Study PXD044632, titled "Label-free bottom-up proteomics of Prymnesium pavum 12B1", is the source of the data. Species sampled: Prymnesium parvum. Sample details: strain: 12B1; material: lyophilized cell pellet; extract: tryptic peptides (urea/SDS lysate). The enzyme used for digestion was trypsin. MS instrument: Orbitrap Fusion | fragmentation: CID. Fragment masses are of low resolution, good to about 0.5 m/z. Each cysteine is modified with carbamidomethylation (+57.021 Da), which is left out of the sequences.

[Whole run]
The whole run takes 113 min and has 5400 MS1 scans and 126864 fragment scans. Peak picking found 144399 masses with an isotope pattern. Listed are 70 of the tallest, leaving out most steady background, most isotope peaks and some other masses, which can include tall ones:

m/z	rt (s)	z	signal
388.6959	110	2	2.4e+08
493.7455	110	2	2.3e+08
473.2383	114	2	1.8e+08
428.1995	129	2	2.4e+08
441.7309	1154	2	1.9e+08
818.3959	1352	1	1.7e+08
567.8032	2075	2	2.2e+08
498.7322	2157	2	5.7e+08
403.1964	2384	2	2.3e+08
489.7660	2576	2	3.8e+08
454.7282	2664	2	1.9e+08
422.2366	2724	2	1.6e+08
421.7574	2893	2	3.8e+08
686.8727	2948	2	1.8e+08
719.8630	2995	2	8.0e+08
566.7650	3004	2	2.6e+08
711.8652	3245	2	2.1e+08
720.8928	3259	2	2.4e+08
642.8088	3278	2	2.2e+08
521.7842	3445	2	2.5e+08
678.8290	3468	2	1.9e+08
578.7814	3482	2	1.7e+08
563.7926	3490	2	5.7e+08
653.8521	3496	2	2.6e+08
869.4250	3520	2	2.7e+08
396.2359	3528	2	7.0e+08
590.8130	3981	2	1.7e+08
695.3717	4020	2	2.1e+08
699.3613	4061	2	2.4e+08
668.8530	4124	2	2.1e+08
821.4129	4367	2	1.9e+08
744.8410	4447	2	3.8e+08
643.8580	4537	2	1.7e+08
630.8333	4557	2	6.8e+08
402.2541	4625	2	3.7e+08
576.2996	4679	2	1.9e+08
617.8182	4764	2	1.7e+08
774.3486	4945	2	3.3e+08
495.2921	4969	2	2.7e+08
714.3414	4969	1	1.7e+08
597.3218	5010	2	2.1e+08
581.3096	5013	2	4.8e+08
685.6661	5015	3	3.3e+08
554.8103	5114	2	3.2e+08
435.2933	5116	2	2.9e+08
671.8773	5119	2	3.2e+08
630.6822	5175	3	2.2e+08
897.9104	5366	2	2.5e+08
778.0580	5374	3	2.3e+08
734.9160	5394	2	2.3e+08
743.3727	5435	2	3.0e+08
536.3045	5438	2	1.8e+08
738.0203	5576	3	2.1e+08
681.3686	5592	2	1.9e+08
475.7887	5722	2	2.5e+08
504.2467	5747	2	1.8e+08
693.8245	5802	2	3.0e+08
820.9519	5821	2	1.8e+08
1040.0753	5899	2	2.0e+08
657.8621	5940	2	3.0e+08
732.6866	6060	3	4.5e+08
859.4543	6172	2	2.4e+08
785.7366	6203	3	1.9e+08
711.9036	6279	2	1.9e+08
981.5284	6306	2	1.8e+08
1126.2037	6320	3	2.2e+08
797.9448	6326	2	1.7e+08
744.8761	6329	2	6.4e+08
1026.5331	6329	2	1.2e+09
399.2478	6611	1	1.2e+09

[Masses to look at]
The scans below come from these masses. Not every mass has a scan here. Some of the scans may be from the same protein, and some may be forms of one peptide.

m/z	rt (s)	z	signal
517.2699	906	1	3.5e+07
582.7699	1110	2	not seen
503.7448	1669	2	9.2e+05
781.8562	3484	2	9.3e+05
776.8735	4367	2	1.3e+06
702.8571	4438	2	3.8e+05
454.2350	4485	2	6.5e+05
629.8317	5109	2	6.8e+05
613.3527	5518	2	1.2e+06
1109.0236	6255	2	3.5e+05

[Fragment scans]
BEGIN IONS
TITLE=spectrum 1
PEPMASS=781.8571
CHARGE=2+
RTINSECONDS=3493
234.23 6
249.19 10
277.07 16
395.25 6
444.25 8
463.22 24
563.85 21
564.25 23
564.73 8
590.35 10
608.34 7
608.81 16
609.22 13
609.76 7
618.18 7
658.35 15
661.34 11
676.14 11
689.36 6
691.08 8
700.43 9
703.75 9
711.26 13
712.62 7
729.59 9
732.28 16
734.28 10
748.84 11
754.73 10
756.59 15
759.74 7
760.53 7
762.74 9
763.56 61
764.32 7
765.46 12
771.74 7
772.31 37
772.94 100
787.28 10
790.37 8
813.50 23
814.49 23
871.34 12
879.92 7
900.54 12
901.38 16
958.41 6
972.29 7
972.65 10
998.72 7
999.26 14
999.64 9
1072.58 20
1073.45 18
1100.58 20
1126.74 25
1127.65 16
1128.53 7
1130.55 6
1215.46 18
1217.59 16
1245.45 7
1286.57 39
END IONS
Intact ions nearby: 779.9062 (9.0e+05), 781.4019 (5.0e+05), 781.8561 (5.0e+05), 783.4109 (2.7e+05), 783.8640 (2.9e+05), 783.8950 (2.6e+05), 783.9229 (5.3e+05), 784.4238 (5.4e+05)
Possible identities:
- YIADTGACFTTQSK (prob. 99%)
From: NADP-dependent oxidoreductase domain-containing protein (AB1Y20_007645, A0AB34IWQ3)
Fragment ions: 234.23 y2, 249.19 a2, 277.07 b2, 463.22 y4 or b4, 564.25 y5 or b5, 608.34 y11 2+, 700.43 y13 2+, 711.26 y6, 772.94 parent-H2O 2+, 871.34 y7, 999.26 y9 or b9, 1100.58 y10 or b10, 1215.46 y11, 1286.57 y12

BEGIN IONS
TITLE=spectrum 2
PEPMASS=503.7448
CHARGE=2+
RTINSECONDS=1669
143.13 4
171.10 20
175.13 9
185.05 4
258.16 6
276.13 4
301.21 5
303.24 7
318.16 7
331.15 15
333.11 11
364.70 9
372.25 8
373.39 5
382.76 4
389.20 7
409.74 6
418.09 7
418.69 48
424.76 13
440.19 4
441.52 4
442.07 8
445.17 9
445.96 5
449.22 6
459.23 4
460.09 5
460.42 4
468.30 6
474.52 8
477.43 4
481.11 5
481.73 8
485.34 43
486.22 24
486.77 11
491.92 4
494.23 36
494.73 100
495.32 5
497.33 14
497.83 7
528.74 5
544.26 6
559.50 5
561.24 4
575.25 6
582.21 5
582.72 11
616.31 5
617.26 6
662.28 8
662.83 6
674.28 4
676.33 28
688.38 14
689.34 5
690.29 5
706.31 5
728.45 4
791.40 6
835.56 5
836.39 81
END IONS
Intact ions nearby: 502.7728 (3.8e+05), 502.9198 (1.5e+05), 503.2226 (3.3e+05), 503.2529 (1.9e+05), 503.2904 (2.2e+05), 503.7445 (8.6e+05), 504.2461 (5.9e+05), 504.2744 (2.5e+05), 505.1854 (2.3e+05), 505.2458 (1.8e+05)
Possible identities:
- AVCTEIGEK (prob. 99%)
From: NADP-dependent oxidoreductase domain-containing protein (AB1Y20_007645, A0AB34IWQ3)
Fragment ions: 143.13 a2, 171.10 b2, 258.16 y2-H2O, 276.13 y2, 303.24 a3, 331.15 b3, 333.11 y3, 418.69 y7 2+, 494.73 parent-H2O 2+, 561.24 b5, 575.25 y5, 674.28 b6, 676.33 y6, 836.39 y7

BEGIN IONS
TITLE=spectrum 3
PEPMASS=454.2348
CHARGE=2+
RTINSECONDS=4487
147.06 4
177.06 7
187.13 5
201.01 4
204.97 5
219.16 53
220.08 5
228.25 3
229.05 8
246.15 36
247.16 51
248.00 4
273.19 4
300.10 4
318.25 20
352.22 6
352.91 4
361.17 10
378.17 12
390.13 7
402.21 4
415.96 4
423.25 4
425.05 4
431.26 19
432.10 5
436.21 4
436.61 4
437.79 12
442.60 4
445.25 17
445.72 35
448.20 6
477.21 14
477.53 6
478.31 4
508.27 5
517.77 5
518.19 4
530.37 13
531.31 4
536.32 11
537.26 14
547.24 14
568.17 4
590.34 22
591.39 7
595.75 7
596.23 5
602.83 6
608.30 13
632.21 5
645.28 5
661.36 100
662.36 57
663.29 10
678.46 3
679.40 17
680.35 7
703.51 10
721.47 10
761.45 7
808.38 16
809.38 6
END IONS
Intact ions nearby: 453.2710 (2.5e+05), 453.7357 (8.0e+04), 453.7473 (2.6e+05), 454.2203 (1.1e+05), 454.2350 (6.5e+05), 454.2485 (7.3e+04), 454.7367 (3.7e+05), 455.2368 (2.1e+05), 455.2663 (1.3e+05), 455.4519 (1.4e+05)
Possible identities:
- VFNWDVK (prob. 99%)
From: Prefoldin subunit 3 (AB1Y20_011197, A0AB34IM78)
Fragment ions: 147.06 y1, 219.16 a2, 228.25 y2-H2O, 246.15 y2, 247.16 b2, 361.17 b3 or y3, 445.25 parent-H2O 2+, 547.24 y4 or b4, 645.28 b5-NH3, 661.36 y5, 761.45 b6, 808.38 y6, 809.38 y6 isotope

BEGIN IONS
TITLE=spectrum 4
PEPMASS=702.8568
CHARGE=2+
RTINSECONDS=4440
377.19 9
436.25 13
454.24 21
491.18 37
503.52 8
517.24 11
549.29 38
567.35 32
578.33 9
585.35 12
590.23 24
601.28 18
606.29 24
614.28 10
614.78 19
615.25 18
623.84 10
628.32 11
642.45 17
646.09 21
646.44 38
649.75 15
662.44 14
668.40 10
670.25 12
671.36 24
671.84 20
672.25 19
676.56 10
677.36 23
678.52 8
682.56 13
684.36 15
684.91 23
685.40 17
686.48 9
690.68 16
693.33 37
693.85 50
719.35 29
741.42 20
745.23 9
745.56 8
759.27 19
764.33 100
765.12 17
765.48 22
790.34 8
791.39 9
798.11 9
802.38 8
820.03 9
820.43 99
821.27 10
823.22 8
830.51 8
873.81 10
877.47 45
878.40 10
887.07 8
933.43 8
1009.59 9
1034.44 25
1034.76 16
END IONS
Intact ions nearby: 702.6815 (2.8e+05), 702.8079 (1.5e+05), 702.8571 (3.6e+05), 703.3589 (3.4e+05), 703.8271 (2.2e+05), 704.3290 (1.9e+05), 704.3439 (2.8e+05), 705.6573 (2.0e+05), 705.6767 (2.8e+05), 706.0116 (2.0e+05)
Possible identities:
- EQITITEVNMAR (prob. 99%)
From: Prefoldin subunit 3 (AB1Y20_011197, A0AB34IM78)
Fragment ions: 377.19 y3, 454.24 b4-H2O, 491.18 y4, 567.35 b5-H2O, 585.35 b5, 590.23 y5, 668.40 b6-H2O, 693.85 parent-H2O 2+, 719.35 y6, 802.38 y7-H2O, 820.43 y7, 821.27 y7 isotope, 933.43 y8, 1034.44 y9

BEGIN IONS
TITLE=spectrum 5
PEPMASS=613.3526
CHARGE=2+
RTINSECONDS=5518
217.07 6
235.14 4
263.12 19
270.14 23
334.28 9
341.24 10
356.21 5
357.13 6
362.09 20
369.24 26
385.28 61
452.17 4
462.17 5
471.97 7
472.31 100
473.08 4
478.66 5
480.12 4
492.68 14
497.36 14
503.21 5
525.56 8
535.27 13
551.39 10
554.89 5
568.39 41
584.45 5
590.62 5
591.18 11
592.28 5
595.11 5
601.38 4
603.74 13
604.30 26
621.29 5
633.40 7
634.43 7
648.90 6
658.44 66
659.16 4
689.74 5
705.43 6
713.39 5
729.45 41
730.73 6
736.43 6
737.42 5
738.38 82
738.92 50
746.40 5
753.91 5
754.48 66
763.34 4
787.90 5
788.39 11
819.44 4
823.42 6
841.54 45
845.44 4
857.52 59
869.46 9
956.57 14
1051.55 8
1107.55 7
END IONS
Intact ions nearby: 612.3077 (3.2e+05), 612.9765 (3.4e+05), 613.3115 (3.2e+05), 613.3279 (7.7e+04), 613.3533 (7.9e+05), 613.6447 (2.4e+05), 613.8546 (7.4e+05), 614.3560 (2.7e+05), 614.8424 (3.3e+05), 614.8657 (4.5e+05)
Possible identities:
- GVLVQAWSPLR (prob. 99%)
From: NADP-dependent oxidoreductase domain-containing protein (AB1Y20_007645, A0AB34IWQ3)
Fragment ions: 270.14 b3, 341.24 a4, 369.24 b4, 385.28 y3, 472.31 y4, 497.36 b5, 535.27 y9 2+, 551.39 b6-NH3, 568.39 b6, 604.30 parent-H2O 2+, 658.44 y5, 729.45 y6, 736.43 b7-H2O, 754.48 b7, 823.42 b8-H2O, 841.54 b8, 857.52 y7, 956.57 y8, 1051.55 b10

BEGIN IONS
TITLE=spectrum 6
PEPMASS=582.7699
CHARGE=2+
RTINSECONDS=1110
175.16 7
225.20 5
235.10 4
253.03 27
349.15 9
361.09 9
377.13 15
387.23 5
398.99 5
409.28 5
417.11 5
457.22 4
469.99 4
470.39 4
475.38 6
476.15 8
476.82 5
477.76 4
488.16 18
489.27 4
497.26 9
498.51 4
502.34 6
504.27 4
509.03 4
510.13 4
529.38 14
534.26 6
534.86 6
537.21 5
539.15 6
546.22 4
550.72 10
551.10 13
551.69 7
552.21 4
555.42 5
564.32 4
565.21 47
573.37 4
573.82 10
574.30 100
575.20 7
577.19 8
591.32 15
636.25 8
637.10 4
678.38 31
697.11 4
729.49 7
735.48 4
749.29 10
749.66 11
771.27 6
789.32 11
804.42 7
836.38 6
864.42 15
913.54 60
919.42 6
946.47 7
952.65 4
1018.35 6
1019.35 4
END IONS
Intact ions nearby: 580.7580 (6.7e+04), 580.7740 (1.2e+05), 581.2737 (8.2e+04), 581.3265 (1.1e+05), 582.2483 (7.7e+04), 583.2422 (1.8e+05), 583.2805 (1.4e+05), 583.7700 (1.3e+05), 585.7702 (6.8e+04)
Possible identities:
- NVM(ox)QM(ox)PADVK (prob. 99%)
From: Prefoldin subunit 3 (AB1Y20_011197, A0AB34IM78)
Fragment ions: 361.09 b3 or y3, 476.15 y8 2+, 529.38 y5, 573.82 parent-H2O 2+, 636.25 b5, 637.10 b5 isotope, 919.42 b8, 1018.35 b9, 1019.35 b9 isotope

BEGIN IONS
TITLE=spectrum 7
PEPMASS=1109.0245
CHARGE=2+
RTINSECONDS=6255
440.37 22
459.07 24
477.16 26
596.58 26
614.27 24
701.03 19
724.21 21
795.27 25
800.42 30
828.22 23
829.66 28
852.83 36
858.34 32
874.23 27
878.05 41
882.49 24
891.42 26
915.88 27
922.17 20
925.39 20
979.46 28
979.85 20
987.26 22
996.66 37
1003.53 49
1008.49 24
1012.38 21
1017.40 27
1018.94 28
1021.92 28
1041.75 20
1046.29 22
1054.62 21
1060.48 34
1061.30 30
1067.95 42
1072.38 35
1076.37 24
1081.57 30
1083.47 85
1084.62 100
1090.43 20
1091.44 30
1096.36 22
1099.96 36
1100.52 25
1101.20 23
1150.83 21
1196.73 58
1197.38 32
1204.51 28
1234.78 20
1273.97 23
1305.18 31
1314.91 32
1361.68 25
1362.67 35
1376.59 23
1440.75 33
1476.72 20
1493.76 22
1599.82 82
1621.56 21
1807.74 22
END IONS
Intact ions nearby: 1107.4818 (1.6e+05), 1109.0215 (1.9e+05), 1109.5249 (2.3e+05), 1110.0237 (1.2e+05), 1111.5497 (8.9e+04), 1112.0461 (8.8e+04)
Possible identities:
- EDLFICGSVLSNSAQGFSSAK (prob. 99%)
From: NADP-dependent oxidoreductase domain-containing protein (AB1Y20_007645, A0AB34IWQ3)
Fragment ions: 596.58 y6, 795.27 y8, 800.42 y16 2+, 882.49 y9, 987.26 y19 2+, 996.66 y10, 1003.53 b9-H2O, 1083.47 y11, 1099.96 parent-H2O 2+, 1196.73 y12, 1476.72 b14-NH3, 1493.76 b14, 1599.82 y16

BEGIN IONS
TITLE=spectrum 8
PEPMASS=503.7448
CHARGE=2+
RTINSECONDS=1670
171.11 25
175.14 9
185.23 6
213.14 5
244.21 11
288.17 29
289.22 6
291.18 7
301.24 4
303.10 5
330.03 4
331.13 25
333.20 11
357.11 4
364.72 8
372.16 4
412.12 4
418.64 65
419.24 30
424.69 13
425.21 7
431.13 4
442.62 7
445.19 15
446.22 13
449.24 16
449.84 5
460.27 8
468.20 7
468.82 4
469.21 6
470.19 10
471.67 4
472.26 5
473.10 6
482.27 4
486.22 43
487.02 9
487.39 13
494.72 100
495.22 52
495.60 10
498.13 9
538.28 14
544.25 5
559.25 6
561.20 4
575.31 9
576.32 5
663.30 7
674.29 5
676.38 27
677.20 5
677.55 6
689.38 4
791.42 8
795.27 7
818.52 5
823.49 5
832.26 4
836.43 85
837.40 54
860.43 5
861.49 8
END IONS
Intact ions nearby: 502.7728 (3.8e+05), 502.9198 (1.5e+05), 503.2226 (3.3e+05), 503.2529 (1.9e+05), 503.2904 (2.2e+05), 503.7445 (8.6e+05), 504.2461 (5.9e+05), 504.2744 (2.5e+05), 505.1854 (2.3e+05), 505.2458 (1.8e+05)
Same precursor as scan 2 and at about the same time. Shared peaks include that scan's b3, b5, b6, y3, y5, y6, y7 and y7 2+.
Possible identities:
- AVCTEIGEK (prob. 99%)
From: NADP-dependent oxidoreductase domain-containing protein (AB1Y20_007645, A0AB34IWQ3)
Fragment ions: 171.11 b2, 288.17 y5 2+, 303.10 a3, 331.13 b3, 333.20 y3, 418.64 y7 2+, 446.22 y4, 468.20 y8 2+, 494.72 parent-H2O 2+, 561.20 b5, 575.31 y5, 674.29 b6, 676.38 y6, 677.20 y6 isotope, 836.43 y7, 837.40 y7 isotope, 860.43 b8

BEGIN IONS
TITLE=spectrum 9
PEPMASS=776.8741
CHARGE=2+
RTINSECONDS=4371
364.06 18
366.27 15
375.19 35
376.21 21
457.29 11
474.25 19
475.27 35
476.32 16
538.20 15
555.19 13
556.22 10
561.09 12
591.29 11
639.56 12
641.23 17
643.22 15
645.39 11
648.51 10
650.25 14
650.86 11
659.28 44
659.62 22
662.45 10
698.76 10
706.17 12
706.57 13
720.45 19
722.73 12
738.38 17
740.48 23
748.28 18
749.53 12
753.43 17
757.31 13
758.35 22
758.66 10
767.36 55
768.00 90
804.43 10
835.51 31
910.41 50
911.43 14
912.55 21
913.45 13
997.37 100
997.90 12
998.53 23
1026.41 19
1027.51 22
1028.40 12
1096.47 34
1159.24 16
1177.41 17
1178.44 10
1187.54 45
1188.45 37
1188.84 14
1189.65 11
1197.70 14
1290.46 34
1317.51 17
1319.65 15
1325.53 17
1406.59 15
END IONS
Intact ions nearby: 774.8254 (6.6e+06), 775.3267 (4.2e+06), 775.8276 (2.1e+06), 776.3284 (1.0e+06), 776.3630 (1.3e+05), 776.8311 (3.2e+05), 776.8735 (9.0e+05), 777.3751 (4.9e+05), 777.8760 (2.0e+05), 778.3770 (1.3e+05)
Possible identities:
- LNQTVSGFDLDESK (prob. 98%)
From: 6-phosphogluconate dehydrogenase, decarboxylating (AB1Y20_008296, A0AB34IU87)
Fragment ions: 457.29 b4, 538.20 b5-H2O, 591.29 y5, 643.22 b6, 706.17 y6, 720.45 y13 2+, 768.00 parent-H2O 2+, 910.41 y8, 911.43 y8 isotope, 997.37 y9, 1096.47 y10, 1197.70 y11, 1319.65 b12, 1325.53 y12, 1406.59 b13

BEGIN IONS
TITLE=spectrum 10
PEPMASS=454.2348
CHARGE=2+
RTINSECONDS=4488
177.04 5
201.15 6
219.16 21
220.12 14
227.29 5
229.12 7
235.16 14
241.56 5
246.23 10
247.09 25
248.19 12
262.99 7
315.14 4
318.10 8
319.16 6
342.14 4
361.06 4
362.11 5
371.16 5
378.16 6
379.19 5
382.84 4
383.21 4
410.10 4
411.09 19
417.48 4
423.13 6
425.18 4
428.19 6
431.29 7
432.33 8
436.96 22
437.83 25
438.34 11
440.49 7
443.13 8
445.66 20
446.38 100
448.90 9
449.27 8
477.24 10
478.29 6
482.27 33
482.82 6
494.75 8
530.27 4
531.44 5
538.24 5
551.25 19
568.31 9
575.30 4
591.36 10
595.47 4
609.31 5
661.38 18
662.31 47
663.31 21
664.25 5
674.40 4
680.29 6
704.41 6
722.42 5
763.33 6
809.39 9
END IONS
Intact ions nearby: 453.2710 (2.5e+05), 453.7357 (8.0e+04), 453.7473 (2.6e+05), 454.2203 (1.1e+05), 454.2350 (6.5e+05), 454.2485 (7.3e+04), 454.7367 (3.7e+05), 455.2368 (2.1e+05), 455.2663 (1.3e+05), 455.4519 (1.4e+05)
Possible identities:
- VFNWDVK (prob. 45%)
- anything else (prob. 55%)
From: Prefoldin subunit 3 (AB1Y20_011197, A0AB34IM78), if the peptide is right
Fragment ions: 219.16 a2, 246.23 y2, 247.09 b2, 661.38 y5, 662.31 b5, 663.31 b5 isotope

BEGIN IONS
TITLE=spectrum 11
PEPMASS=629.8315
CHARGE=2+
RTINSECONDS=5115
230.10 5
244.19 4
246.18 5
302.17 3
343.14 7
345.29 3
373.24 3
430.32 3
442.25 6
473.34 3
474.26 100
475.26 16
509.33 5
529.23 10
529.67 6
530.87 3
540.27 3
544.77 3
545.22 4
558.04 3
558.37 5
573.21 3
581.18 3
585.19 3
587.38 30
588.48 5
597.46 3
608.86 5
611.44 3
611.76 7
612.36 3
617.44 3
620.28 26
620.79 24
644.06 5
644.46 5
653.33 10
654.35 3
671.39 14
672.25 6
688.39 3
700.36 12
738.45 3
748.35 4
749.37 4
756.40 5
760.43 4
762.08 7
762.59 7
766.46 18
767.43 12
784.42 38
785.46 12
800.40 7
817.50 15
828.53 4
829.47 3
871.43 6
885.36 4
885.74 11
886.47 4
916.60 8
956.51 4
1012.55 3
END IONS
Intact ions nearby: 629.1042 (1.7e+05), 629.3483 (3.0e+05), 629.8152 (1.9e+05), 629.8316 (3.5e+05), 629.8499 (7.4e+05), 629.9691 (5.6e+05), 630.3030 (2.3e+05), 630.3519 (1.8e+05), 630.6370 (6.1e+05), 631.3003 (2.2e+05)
Possible identities:
- DNLVETIEVAR (prob. 99%)
From: Plastid lipid-associated protein/fibrillin conserved domain-containing protein (AB1Y20_018120, A0AB34JQR9)
Fragment ions: 230.10 b2, 246.18 y2, 343.14 b3, 345.29 y3, 442.25 b4, 474.26 y4, 475.26 y4 isotope, 587.38 y5, 588.48 y5 isotope, 620.79 parent-H2O 2+, 671.39 y6-NH3, 688.39 y6, 785.46 b7, 800.40 y7-NH3, 817.50 y7, 916.60 y8, 1012.55 y9-NH3

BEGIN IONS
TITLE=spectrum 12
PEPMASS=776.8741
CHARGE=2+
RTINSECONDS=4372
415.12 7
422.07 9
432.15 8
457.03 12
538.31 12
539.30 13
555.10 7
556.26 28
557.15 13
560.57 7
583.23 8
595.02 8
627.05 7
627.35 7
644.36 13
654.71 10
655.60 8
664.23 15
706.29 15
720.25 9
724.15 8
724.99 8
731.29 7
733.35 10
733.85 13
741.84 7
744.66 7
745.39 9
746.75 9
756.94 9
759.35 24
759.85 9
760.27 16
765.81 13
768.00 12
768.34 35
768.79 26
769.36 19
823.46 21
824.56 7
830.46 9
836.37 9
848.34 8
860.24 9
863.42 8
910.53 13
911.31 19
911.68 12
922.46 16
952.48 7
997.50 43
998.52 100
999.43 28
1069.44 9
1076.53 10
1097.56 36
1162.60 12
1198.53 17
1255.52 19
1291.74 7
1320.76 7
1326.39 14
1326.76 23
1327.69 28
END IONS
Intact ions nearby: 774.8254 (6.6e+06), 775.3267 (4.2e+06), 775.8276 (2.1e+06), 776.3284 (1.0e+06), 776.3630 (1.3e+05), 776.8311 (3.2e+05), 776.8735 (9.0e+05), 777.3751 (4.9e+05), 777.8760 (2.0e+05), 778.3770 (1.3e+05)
Same precursor as scan 9 and at about the same time. Recurring here: that scan's b4, y6, y8 and y9.
Possible identities:
- LNQTVSGFDLDESK (prob. 90%)
From: 6-phosphogluconate dehydrogenase, decarboxylating (AB1Y20_008296, A0AB34IU87)
Fragment ions: 457.03 b4, 538.31 b5-H2O, 539.30 b5-NH3, 556.26 b5, 557.15 b5 isotope, 706.29 y6, 768.00 parent-H2O 2+, 830.46 b8-NH3, 836.37 y7-NH3, 910.53 y8, 997.50 y9

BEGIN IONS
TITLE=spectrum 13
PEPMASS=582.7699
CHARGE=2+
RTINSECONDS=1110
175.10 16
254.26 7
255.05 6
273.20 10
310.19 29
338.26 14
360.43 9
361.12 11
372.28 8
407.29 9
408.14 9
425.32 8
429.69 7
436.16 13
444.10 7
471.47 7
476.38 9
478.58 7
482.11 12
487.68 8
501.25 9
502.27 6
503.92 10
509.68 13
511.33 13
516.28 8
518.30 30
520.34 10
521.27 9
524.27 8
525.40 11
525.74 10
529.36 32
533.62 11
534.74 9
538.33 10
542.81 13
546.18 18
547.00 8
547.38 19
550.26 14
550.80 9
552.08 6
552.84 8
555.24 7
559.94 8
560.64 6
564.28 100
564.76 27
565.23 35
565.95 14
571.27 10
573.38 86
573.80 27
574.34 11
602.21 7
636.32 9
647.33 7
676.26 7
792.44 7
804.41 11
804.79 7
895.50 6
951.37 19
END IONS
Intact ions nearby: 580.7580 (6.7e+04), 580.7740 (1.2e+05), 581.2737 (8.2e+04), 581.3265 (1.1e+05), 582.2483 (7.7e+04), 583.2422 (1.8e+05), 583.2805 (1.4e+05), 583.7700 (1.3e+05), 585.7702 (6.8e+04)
Same precursor as scan 6 and at about the same time. Shared peaks include scan 6's b5, y5 and y8 2+.
Possible identities:
- NVM(ox)QM(ox)PADVK (prob. 99%)
From: Prefoldin subunit 3 (AB1Y20_011197, A0AB34IM78)
Fragment ions: 361.12 b3 or y3, 476.38 y8 2+, 511.33 y5-H2O, 525.74 y9 2+, 529.36 y5, 573.38 parent-H2O 2+, 636.32 b5, 676.26 y6, 804.41 y7 or b7, 951.37 y8

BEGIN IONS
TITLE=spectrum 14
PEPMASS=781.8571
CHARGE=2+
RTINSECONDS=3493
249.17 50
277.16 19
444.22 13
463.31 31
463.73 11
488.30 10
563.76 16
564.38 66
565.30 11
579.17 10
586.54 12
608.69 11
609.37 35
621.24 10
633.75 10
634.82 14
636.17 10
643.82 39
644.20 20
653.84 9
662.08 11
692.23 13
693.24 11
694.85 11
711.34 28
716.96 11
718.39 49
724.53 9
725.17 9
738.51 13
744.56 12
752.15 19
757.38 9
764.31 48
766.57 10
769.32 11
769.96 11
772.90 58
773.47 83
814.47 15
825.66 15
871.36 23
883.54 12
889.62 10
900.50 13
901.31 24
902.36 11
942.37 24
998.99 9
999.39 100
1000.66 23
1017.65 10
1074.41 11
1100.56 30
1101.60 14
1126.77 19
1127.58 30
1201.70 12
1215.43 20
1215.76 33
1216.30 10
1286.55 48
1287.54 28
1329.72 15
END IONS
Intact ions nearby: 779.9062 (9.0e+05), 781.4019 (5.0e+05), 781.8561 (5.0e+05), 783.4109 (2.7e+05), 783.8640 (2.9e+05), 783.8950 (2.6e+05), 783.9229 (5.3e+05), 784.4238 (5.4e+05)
Same precursor as scan 1 and at about the same time. Shared peaks include that scan's b2, y6, y7, y11 and y12.
Possible identities:
- YIADTGACFTTQSK (prob. 99%)
From: NADP-dependent oxidoreductase domain-containing protein (AB1Y20_007645, A0AB34IWQ3)
Fragment ions: 249.17 a2, 277.16 b2, 463.31 y4 or b4, 564.38 y5 or b5, 621.24 b6, 643.82 y12 2+, 692.23 b7, 711.34 y6, 772.90 parent-H2O 2+, 871.36 y7, 942.37 y8, 999.39 y9 or b9, 1100.56 y10 or b10, 1201.70 b11, 1215.76 y11, 1286.55 y12, 1287.54 y12 isotope, 1329.72 b12

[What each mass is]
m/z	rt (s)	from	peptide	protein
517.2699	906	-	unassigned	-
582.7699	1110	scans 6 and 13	NVM(ox)QM(ox)PADVK	Prefoldin subunit 3 (A0AB34IM78)
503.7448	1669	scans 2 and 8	AVCTEIGEK	NADP-dependent oxidoreductase domain-containing protein (A0AB34IWQ3)
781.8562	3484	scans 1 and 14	YIADTGACFTTQSK	NADP-dependent oxidoreductase domain-containing protein (A0AB34IWQ3)
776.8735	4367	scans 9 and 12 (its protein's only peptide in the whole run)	LNQTVSGFDLDESK	6-phosphogluconate dehydrogenase, decarboxylating (A0AB34IU87) (rests on one peptide)
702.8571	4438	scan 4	EQITITEVNMAR	Prefoldin subunit 3 (A0AB34IM78)
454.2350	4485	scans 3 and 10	VFNWDVK	Prefoldin subunit 3 (A0AB34IM78)
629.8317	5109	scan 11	DNLVETIEVAR	Plastid lipid-associated protein/fibrillin conserved domain-containing protein (A0AB34JQR9)
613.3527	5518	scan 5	GVLVQAWSPLR	NADP-dependent oxidoreductase domain-containing protein (A0AB34IWQ3)
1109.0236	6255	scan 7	EDLFICGSVLSNSAQGFSSAK	NADP-dependent oxidoreductase domain-containing protein (A0AB34IWQ3)

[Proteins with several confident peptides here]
- Scans 1, 2, 5, 7, 8 and 14: 4 peptides of NADP-dependent oxidoreductase domain-containing protein (AB1Y20_007645, A0AB34IWQ3). These scans cover residues 115-135, 244-254, 263-271 and 283-296 of its 323 residues.
- Scans 3, 4, 6 and 13: 3 peptides of Prefoldin subunit 3 (AB1Y20_011197, A0AB34IM78). These scans cover residues 13-22 and 174-192 of its 206 residues. Scan 10 may belong here too.